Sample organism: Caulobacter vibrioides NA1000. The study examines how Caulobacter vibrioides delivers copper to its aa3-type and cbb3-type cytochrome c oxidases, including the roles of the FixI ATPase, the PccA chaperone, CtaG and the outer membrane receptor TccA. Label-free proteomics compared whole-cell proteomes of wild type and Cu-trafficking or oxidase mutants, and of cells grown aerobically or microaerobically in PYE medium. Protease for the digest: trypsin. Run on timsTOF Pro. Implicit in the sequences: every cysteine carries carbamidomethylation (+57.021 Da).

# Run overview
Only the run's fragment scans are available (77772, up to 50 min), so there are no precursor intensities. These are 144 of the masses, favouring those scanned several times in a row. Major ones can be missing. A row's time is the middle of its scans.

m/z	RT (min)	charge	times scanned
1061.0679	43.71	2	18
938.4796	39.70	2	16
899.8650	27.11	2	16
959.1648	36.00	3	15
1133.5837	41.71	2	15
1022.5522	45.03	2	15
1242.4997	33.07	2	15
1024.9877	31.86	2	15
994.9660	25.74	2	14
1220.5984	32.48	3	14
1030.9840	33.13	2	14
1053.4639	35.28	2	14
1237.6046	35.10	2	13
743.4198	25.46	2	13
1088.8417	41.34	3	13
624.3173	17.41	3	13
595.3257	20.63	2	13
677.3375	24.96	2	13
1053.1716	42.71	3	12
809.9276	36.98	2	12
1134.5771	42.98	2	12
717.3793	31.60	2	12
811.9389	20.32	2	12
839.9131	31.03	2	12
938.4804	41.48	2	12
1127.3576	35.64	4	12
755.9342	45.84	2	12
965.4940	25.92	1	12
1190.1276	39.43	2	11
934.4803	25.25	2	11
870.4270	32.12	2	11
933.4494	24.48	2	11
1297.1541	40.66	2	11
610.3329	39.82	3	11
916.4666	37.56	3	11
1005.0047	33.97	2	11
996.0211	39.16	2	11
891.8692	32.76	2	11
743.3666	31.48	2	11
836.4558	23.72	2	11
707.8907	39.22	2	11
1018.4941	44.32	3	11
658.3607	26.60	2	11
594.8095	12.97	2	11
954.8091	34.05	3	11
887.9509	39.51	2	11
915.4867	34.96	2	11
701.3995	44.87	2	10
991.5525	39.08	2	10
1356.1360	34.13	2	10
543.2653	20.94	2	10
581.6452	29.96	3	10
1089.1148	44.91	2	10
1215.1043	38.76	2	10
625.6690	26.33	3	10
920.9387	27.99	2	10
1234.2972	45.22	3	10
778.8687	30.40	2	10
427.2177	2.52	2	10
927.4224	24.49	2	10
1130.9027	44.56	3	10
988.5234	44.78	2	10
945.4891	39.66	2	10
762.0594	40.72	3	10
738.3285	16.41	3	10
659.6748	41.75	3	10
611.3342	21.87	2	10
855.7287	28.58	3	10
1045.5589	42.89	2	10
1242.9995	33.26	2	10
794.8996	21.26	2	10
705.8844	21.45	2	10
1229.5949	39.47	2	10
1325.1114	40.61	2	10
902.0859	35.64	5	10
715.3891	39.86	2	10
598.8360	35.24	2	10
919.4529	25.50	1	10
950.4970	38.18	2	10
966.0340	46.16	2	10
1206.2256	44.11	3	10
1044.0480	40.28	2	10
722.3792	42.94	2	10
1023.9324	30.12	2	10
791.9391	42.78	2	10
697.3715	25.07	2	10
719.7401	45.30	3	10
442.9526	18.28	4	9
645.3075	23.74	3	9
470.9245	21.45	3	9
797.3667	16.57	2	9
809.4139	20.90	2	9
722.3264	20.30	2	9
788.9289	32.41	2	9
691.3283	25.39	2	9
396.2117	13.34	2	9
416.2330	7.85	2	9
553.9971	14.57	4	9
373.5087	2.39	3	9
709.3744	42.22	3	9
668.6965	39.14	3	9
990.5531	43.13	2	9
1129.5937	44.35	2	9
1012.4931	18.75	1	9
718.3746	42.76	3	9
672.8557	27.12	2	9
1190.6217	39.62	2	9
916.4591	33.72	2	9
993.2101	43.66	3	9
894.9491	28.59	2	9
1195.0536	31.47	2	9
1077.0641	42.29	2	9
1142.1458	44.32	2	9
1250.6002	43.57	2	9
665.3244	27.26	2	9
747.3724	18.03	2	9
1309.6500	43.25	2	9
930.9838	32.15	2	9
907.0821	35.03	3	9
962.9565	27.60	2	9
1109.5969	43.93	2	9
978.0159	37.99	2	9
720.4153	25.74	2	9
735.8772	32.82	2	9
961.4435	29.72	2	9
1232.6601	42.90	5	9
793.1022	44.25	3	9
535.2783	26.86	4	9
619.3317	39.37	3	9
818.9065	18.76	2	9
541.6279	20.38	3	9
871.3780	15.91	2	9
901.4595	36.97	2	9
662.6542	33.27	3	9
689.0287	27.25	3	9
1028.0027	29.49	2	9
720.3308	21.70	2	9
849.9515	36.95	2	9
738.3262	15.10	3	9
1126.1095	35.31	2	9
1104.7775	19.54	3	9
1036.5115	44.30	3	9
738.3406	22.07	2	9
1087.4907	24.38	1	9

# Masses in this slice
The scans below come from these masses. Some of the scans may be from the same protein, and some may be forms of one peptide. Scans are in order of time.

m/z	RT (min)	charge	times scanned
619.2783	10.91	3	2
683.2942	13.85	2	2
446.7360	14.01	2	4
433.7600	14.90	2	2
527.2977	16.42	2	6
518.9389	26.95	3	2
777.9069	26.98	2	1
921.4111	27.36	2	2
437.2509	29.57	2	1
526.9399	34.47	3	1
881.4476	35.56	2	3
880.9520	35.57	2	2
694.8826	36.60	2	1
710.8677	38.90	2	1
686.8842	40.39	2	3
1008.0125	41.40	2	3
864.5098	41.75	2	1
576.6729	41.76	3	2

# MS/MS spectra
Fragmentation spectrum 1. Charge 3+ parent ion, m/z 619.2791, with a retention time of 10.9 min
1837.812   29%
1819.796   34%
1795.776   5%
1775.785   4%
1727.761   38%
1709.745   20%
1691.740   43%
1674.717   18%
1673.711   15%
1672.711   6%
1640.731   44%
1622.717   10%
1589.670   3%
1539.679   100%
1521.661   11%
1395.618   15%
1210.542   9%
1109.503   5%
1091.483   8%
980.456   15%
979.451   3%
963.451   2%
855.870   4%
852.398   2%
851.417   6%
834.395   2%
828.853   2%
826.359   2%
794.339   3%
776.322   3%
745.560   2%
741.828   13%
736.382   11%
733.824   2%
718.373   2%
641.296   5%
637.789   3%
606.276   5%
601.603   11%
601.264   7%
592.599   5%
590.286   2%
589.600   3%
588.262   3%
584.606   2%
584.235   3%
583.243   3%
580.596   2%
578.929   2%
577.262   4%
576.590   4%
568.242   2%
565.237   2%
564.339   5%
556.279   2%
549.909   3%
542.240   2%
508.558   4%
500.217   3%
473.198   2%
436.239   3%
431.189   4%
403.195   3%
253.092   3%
Fragment annotation:
mz,ion
436.239,y4
564.339,y5
576.590,y17 3+
641.296,y12 2+
718.373,y7-H2O
736.382,y7
741.828,y14 2+
834.395,y8-NH3
851.417,y8
855.870,y17-NH3 2+
980.456,y9
1091.483,y10-H2O
1109.503,y10
1210.542,y11
1395.618,y13
1521.661,y15-H2O
1539.679,y15
1622.717,y16-H2O
1640.731,y16
1709.745,y17-H2O
1727.761,y17
Peptide call: GASTGSNATEEDGDKSTTK
Match probability: 99%
Source protein: ATP-dependent clp protease ATP-binding subunit ClpA (clpA, A0A0H3C9D6)

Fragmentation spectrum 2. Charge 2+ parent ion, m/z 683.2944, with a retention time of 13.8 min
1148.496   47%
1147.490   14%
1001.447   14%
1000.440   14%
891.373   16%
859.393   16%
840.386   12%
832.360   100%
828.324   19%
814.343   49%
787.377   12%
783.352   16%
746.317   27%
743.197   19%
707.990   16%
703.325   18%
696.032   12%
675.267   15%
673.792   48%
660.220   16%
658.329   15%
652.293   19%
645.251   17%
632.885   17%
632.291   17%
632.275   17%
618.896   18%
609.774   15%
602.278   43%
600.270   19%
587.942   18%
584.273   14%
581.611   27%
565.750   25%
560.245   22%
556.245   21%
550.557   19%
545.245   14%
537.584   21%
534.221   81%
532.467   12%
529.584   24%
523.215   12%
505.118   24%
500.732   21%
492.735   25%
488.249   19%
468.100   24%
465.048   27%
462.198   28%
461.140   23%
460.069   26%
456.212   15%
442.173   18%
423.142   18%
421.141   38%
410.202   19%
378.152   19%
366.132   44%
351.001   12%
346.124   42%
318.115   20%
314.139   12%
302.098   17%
Fragment annotation:
mz,ion
346.124,internal-TDE
366.132,y3
456.212,b5-NH3
500.732,b10 2+
534.221,y5
584.273,b6-H2O
602.278,b6
609.774,b12 2+
645.251,y6-H2O
703.325,b7
832.360,b8
1147.490,b11
Peptide call: AGKTDETEPAM[+15.9949]AE
Match probability: 99%
Source protein: ATP-dependent clp protease ATP-binding subunit ClpA (clpA, A0A0H3C9D6)

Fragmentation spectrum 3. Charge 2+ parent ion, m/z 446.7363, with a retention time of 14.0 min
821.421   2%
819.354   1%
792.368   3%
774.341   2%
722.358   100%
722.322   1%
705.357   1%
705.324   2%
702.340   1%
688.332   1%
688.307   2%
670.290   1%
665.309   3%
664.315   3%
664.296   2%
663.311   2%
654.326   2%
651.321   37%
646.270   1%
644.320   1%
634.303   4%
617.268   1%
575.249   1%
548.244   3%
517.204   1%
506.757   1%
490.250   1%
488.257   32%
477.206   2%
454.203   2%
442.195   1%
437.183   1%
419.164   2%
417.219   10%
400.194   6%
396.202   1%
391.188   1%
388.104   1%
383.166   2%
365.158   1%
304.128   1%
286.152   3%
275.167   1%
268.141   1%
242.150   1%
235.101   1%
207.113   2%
Fragment annotation:
mz,ion
242.150,b3
286.152,y2-NH3
400.194,y3-NH3
417.219,y3
477.206,internal-YANQ
488.257,y4
651.321,y5
705.324,y6-NH3
722.358,y6
821.421,y7
Peptide call: AVAYANQR
Match probability: 99%
Source protein: ATP-dependent clp protease ATP-binding subunit ClpA (clpA, A0A0H3C9D6)

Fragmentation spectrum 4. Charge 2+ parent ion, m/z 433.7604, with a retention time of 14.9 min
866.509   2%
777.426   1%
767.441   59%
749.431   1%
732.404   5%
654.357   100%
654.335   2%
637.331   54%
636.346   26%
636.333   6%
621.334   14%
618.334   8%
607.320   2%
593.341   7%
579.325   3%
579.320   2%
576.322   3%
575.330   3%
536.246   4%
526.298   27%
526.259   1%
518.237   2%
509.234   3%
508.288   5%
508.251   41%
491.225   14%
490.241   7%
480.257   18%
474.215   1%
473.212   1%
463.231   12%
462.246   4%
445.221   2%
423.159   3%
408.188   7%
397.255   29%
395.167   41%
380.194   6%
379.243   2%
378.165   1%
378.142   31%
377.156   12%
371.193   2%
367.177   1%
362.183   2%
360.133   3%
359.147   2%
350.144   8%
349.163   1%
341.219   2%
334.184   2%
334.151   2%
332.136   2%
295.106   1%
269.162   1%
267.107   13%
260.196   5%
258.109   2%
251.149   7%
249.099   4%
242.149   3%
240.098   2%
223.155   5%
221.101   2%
Fragment annotation:
mz,ion
223.155,internal-HI-CO
240.098,internal-QE-H2O
242.149,internal-IQ
249.099,internal-EH-H2O
251.149,internal-HI
258.109,internal-QE
260.196,y2
267.107,internal-EH
341.219,b3
362.183,internal-EHI-H2O
371.193,internal-IQE
377.156,internal-QEH-H2O
379.243,y3-H2O
380.194,internal-EHI
395.167,internal-QEH
397.255,y3
508.251,internal-IQEH
508.288,y4-H2O
526.298,y4
579.325,a5
607.320,b5
636.346,y5-H2O
637.331,y5-NH3
654.357,y5
749.431,y6-H2O
767.441,y6
866.509,precursor
Peptide call: VIQEHIK
Match probability: 99%
Source protein: ATP-dependent clp protease ATP-binding subunit ClpA (clpA, A0A0H3C9D6)

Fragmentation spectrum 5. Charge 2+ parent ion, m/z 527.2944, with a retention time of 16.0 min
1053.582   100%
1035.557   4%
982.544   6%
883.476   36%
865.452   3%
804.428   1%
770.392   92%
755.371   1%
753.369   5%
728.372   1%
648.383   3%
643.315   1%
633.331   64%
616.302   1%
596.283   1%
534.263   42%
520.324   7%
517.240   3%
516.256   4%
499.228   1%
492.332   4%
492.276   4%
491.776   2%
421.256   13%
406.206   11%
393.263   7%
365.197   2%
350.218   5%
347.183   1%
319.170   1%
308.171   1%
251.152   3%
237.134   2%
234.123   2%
Fragment annotation:
mz,ion
237.134,internal-HV
251.152,internal-IH
319.170,y3
350.218,internal-VIH
393.263,a4
406.206,y4
421.256,b4
491.776,y9 2+
492.332,a5
516.256,y5-H2O
517.240,y5-NH3
520.324,b5
534.263,y5
616.302,y6-NH3
633.331,y6
648.383,b6
753.369,y7-NH3
770.392,y7
883.476,y8
982.544,y9
1053.582,precursor
Peptide call: AVIHVQSSGR
Match probability: 99%
Source protein: ATP-dependent clp protease ATP-binding subunit ClpA (clpA, A0A0H3C9D6)

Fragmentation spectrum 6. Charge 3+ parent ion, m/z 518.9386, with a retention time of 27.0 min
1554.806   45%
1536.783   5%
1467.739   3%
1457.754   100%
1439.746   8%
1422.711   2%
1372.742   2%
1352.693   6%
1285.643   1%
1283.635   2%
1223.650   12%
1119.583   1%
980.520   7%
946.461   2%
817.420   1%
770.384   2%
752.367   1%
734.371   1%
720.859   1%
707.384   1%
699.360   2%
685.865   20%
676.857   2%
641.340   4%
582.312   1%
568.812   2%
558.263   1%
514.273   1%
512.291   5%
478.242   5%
Fragment annotation:
mz,ion
478.242,internal-SFSR
512.291,y4
558.263,b5-NH3
568.812,y9 2+
641.340,y5
676.857,y11-H2O 2+
685.865,y11 2+
720.859,y12-NH3 2+
752.367,y6-H2O
770.384,y6
980.520,y8
1119.583,y9-NH3
1223.650,y10
1352.693,y11-H2O
1439.746,y12-H2O
1457.754,y12
1554.806,precursor
Peptide call: PSFSRPLEESLHR
Match probability: 99%
Source protein: ATP-dependent clp protease ATP-binding subunit ClpA (clpA, A0A0H3C9D6)

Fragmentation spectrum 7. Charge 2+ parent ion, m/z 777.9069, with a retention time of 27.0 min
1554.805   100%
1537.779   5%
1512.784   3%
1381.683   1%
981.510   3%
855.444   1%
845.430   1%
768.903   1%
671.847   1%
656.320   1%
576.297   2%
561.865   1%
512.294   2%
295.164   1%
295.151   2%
Fragment annotation:
mz,ion
295.151,y2-NH3
512.294,y4
768.903,precursor-H2O 2+
1554.805,precursor
Peptide call: PSFSRPLEESLHR
Match probability: 60%
Not ruled out: another sequence or form (40%)
Source protein: ATP-dependent clp protease ATP-binding subunit ClpA (clpA, A0A0H3C9D6), if the peptide is right

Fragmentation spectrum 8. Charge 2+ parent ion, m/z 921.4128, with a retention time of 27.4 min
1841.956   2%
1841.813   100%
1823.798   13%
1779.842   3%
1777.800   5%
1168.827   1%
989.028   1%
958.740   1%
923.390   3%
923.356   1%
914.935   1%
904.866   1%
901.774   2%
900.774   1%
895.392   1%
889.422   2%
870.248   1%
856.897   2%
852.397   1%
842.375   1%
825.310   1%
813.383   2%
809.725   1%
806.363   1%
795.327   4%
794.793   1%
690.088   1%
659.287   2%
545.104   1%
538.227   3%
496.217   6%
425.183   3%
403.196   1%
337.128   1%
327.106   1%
Fragment annotation:
mz,ion
425.183,b4
496.217,b5
538.227,y4
659.287,b6
795.327,y6
806.363,b7
813.383,y13 2+
856.897,y14 2+
889.422,precursor-CH4SO 2+
923.390,y7
Peptide call: ESHAAYFLQEQDM[+15.9949]TR
Match probability: 90%
Source protein: ATP-dependent clp protease ATP-binding subunit ClpA (clpA, A0A0H3C9D6)

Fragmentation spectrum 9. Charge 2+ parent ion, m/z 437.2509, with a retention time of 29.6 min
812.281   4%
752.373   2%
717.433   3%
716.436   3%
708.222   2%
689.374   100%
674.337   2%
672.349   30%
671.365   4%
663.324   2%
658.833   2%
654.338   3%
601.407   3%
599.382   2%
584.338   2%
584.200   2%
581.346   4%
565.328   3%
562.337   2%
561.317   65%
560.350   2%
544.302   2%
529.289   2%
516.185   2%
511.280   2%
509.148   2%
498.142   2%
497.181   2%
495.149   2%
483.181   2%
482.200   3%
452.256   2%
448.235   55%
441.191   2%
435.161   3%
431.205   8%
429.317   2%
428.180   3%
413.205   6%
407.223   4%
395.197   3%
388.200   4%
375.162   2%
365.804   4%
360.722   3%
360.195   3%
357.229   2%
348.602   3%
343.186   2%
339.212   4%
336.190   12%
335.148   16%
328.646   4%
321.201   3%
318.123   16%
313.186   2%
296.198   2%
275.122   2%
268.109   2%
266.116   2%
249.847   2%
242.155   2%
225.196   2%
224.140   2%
Fragment annotation:
mz,ion
313.186,b3
318.123,y2-NH3
335.148,y2
431.205,y3-NH3
448.235,y3
561.317,y4
672.349,y5-NH3
689.374,y5
Peptide call: AIQILCR
Match probability: 99%
Source protein: ATP-dependent clp protease ATP-binding subunit ClpA (clpA, A0A0H3C9D6)

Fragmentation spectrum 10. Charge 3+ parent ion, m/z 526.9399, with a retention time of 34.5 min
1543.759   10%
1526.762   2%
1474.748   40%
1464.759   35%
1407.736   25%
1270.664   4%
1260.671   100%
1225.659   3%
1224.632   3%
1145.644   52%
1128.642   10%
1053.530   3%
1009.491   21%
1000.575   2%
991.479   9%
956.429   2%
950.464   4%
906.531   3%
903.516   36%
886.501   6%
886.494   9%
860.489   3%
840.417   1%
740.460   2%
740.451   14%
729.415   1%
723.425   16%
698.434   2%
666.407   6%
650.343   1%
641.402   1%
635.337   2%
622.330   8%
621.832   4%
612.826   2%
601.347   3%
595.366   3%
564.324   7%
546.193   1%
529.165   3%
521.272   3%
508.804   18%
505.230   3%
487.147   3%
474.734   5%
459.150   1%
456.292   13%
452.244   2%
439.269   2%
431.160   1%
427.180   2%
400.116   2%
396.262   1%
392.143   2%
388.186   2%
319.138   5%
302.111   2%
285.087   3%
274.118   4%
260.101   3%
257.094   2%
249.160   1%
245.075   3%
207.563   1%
Fragment annotation:
mz,ion
245.075,internal-DE
302.111,b3-NH3
319.138,b3
392.143,internal-FDE
439.269,y4-NH3
456.292,y4
505.230,internal-FDEL
508.804,y9 2+
564.324,y10-H2O 2+
595.366,y5-NH3
621.832,y11-H2O 2+
622.330,y11-NH3 2+
666.407,y6-NH3
723.425,y7-NH3
740.451,y7
886.494,y8-NH3
903.516,y8
1145.644,y10
1260.671,y11
1407.736,y12
1464.759,y13
Peptide call: NGFDELYGARPLAR
Match probability: 99%
Source protein: ATP-dependent clp protease ATP-binding subunit ClpA (clpA, A0A0H3C9D6)

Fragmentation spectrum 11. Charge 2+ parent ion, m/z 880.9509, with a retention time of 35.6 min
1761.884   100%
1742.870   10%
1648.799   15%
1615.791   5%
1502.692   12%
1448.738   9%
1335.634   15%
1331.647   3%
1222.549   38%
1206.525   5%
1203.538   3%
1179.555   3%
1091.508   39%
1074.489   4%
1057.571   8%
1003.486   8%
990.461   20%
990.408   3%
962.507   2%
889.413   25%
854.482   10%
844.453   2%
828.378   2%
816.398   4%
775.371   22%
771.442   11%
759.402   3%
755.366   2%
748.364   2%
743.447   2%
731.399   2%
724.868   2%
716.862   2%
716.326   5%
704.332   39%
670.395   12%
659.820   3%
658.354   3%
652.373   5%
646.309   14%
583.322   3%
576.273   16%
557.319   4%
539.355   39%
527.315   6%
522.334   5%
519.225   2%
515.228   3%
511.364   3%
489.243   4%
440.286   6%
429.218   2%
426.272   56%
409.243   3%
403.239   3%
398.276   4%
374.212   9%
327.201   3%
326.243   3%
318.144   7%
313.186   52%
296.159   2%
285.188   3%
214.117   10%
Fragment annotation:
mz,ion
214.117,b2
285.188,a3
296.159,b3-NH3
313.186,b3
326.243,internal-VLI
374.212,y3
398.276,a4
409.243,b4-NH3
426.272,b4
489.243,y4
511.364,a5
522.334,b5-NH3
539.355,b5
576.273,y5
670.395,b6
704.332,y7
724.868,y14 2+
743.447,a7
771.442,b7
775.371,y8
854.482,b8-H2O
889.413,y9
990.461,y10
1057.571,b10
1074.489,y11-NH3
1091.508,y11
1222.549,y12
1335.634,y13
Peptide call: NVVLIMTTNAGASDAQR
Match probability: 99%
Source protein: ATP-dependent clp protease ATP-binding subunit ClpA (clpA, A0A0H3C9D6)
Apparently also in the isolation window: LPGYSQLTFGDHDAIK, 2+, precursor 881.45. Ions: y5 583.322, y7 755.366, b7 759.402, y9 1003.486, b14 1502.692, y15 1648.799

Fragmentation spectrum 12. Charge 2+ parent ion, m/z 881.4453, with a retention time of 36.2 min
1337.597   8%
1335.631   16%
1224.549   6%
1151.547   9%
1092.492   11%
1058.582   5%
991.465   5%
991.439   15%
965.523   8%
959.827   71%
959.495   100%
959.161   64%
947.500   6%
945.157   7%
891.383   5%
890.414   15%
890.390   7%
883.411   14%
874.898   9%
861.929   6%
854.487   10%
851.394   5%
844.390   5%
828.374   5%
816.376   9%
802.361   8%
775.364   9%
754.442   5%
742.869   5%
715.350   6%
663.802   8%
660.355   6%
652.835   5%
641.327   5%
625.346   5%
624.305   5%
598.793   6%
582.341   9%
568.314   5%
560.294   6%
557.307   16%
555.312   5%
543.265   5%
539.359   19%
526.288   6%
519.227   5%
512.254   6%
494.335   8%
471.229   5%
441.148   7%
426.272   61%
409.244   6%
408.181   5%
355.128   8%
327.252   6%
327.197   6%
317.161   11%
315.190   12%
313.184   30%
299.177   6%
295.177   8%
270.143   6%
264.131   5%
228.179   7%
Against scan 11, the neutral mass is about 0.99 Da heavier. The peaks in common include that scan's b3, b4, b5 and y8. Shifted by that mass: that scan's y9 to 890.390, y10 to 991.439, y11 to 1092.492.
Fragment annotation:
mz,ion
295.177,b3-H2O
313.184,b3
409.244,b4-NH3
426.272,b4
471.229,y4-H2O
539.359,b5
775.364,y8
854.487,b8-H2O
890.390,y9
991.439,y10
1092.492,y11
Peptide call: NVVLIMTTN[+0.9840]AGASDAQR
Match probability: 85%
Not ruled out: another sequence or form (15%)
Source protein: ATP-dependent clp protease ATP-binding subunit ClpA (clpA, A0A0H3C9D6)

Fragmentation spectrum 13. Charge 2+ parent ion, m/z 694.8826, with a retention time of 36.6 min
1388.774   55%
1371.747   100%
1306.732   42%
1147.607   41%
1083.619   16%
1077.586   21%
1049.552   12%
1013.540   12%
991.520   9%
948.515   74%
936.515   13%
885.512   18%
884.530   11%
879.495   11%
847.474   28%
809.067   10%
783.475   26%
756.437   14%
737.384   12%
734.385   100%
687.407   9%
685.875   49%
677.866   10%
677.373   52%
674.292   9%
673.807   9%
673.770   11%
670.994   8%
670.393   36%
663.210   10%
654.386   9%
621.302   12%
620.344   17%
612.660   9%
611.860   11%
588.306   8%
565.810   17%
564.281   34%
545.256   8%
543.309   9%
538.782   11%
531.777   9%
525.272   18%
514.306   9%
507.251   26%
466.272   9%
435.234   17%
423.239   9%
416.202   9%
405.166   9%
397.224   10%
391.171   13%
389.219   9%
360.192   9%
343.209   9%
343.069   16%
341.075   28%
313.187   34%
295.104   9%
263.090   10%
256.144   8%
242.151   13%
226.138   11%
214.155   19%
Fragment annotation:
mz,ion
214.155,a2
242.151,b2
313.187,b3
423.239,b4-H2O
435.234,y3
525.272,b5-NH3
538.782,y9 2+
564.281,y4
677.373,y5
685.875,precursor-H2O 2+
734.385,y6
783.475,y7-CH4SO
847.474,y7
936.515,b9-H2O
948.515,y8
1083.619,y10-CH4SO
1147.607,y10
Peptide call: QLAQTLGIEM[+15.9949]LR
Match probability: 99%
Source protein: ATP-dependent clp protease ATP-binding subunit ClpA (clpA, A0A0H3C9D6)

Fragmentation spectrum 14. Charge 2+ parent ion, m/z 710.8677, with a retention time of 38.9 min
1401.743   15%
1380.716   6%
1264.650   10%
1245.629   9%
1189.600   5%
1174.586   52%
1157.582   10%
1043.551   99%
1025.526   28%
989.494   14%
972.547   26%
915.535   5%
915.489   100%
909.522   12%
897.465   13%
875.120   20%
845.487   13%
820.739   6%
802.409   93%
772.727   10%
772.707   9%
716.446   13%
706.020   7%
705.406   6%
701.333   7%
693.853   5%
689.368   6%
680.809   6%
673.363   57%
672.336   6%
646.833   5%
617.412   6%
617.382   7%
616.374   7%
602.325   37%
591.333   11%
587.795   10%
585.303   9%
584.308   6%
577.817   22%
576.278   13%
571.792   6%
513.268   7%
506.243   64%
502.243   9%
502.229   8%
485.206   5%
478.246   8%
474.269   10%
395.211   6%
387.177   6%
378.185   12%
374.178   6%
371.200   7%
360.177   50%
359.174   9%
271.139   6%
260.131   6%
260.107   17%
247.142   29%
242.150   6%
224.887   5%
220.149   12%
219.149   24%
Fragment annotation:
mz,ion
219.149,a2
242.150,internal-QL
247.142,b2
260.107,internal-MQ
359.174,internal-VMQ
360.177,b3-H2O
378.185,b3
474.269,y4
478.246,a4
506.243,b4
513.268,y9-H2O 2+
584.308,y5-H2O
585.303,y5-NH3
587.795,y10 2+
602.325,y5
673.363,y6
802.409,y7
915.489,y8
1025.526,y9-H2O
1043.551,y9
1174.586,y10
Peptide call: FVMQLEAQLADR
Match probability: 99%
Source protein: ATP-dependent clp protease ATP-binding subunit ClpA (clpA, A0A0H3C9D6)

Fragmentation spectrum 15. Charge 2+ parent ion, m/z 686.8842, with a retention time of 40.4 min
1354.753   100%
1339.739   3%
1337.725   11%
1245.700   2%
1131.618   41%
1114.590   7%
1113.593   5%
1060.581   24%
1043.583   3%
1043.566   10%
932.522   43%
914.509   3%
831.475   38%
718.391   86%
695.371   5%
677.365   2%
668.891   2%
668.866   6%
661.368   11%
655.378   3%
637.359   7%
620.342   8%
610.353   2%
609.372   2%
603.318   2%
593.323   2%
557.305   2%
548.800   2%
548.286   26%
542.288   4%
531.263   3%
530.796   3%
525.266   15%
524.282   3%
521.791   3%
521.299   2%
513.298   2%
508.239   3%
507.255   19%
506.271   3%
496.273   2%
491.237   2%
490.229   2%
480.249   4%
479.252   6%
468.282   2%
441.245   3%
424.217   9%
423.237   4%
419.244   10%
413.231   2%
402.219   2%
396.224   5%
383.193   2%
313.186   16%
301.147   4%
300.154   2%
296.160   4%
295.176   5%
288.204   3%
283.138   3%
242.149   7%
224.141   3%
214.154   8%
Relative to scan 13, the neutral mass is about 16.00 Da lighter. Shared peaks include that scan's b2 and b3. Moved by the same mass: scan 13's y3 to 419.244, y4 to 548.286, y5 to 661.368, y6 to 718.391, y7 to 831.475.
Fragment annotation:
mz,ion
214.154,a2
224.141,b2-H2O
242.149,b2
288.204,y2
295.176,b3-H2O
296.160,b3-NH3
300.154,internal-GIE
313.186,b3
402.219,y3-NH3
419.244,y3
423.237,b4-H2O
424.217,b4-NH3
441.245,b4
521.791,y9-H2O 2+
524.282,b5-H2O
525.266,b5-NH3
530.796,y9 2+
531.263,y4-NH3
542.288,b5
548.286,y4
557.305,y10-H2O 2+
655.378,b6
661.368,y5
695.371,b7-NH3
718.391,y6
831.475,y7
914.509,y8-H2O
932.522,y8
1060.581,y9
1114.590,y10-NH3
1131.618,y10
Peptide call: QLAQTLGIEMLR
Match probability: 99%
Source protein: ATP-dependent clp protease ATP-binding subunit ClpA (clpA, A0A0H3C9D6)

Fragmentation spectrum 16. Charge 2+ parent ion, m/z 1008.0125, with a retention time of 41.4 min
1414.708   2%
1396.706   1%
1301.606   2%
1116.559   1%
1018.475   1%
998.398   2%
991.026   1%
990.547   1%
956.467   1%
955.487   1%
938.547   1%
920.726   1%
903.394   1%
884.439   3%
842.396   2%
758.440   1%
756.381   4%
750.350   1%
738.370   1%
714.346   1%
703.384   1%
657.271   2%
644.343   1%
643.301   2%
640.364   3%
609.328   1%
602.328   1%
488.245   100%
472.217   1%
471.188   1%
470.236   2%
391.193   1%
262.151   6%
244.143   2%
Fragment annotation:
mz,ion
244.143,y2-H2O
262.151,y2
391.193,y3
470.236,y4-H2O
488.245,y4
609.328,b6-H2O
738.370,b7-H2O
756.381,b7
884.439,b9
955.487,b10
1301.606,b13
1414.708,b14
Peptide call: AIDVIDEAGASQMLLPESR
Match probability: 90%
Source protein: ATP-dependent clp protease ATP-binding subunit ClpA (clpA, A0A0H3C9D6)

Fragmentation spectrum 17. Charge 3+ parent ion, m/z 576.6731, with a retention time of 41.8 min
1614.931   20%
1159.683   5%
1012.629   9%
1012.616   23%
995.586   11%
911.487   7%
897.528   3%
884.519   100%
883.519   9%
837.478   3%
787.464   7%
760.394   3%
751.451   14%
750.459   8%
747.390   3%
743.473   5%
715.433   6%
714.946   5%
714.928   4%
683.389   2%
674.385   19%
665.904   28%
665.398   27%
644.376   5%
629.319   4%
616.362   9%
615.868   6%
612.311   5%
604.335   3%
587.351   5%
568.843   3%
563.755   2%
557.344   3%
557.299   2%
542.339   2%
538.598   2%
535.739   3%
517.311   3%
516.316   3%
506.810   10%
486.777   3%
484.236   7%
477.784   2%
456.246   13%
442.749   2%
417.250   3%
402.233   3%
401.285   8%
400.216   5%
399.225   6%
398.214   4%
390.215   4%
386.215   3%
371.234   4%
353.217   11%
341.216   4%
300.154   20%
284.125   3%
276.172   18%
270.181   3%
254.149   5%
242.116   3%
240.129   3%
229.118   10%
Fragment annotation:
mz,ion
229.118,b2
270.181,internal-AVV
276.172,internal-FK
300.154,b3
341.216,internal-AVVA
399.225,b4
401.285,y3
417.250,internal-VVAF
506.810,y9 2+
516.316,y4
587.351,y5
615.868,y11 2+
665.398,y12 2+
665.904,y12 2+ iso1
674.385,y6
714.928,y13 2+
715.433,y13 2+ iso1
750.459,y14 2+
787.464,y7
884.519,y8
995.586,y9-NH3
1012.616,y9
1159.683,y10
1614.931,y15
Peptide call: LDAVVAFKPLSADIIR
Match probability: 99%
Source protein: ATP-dependent clp protease ATP-binding subunit ClpA (clpA, A0A0H3C9D6)

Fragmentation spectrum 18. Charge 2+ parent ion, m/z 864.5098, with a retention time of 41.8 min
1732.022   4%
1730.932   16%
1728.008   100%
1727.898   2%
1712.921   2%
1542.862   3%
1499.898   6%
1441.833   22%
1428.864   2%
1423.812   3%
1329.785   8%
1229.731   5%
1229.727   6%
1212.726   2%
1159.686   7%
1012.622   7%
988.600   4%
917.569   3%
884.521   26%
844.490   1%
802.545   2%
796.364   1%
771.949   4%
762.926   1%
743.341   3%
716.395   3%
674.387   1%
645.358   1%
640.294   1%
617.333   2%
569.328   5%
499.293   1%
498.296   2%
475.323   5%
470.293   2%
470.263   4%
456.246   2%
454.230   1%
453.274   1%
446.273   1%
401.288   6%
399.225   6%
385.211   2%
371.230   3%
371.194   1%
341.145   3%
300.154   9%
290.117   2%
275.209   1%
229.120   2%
Same neutral mass as scan 17, at another charge and at about the same time. Shared peaks include scan 17's b2, b3, b4, y3, y6, y8, y9 and y10.
Fragment annotation:
mz,ion
229.120,b2
300.154,b3
371.230,a4
385.211,internal-DAVV
399.225,b4
401.288,y3
498.296,b5
499.293,y4-NH3
569.328,b6
674.387,y6
716.395,b7
844.490,b8
884.521,y8
1012.622,y9
1159.686,y10
1212.726,y11-H2O
1329.785,y12
1428.864,y13
1499.898,y14
1728.008,precursor
Peptide call: LDAVVAFKPLSADIIR
Match probability: 99%
Source protein: ATP-dependent clp protease ATP-binding subunit ClpA (clpA, A0A0H3C9D6)

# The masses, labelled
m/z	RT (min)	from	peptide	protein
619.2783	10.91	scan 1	GASTGSNATEEDGDKSTTK	clpA
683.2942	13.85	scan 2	AGKTDETEPAM[+15.9949]AE	clpA
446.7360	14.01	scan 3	AVAYANQR	clpA
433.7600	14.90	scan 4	VIQEHIK	clpA
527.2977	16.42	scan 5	AVIHVQSSGR	clpA
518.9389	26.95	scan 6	PSFSRPLEESLHR	clpA
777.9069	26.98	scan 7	PSFSRPLEESLHR (uncertain)	clpA, if the peptide is right
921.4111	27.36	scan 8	ESHAAYFLQEQDM[+15.9949]TR	clpA
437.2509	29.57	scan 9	AIQILCR	clpA
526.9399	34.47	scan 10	NGFDELYGARPLAR	clpA
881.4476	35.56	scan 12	NVVLIMTTN[+0.9840]AGASDAQR	clpA
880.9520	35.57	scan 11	NVVLIMTTNAGASDAQR	clpA
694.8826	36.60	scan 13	QLAQTLGIEM[+15.9949]LR	clpA
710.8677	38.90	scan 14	FVMQLEAQLADR	clpA
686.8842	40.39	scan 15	QLAQTLGIEMLR	clpA
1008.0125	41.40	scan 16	AIDVIDEAGASQMLLPESR	clpA
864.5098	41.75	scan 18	LDAVVAFKPLSADIIR	clpA
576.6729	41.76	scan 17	LDAVVAFKPLSADIIR	clpA

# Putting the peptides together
- Scans 1, 2, 3, 4, 5, 6, 8, 9, 10, 11, 12, 13, 14, 15, 16, 17 and 18: 14 peptides of ATP-dependent clp protease ATP-binding subunit ClpA (clpA, A0A0H3C9D6). These scans cover residues 2-22, 92-101, 118-132, 157-175, 210-216, 410-428, 519-530, 610-626, 656-671, 677-688, 705-725 and 764-776 of its 776 residues. Scan 7 may belong here too.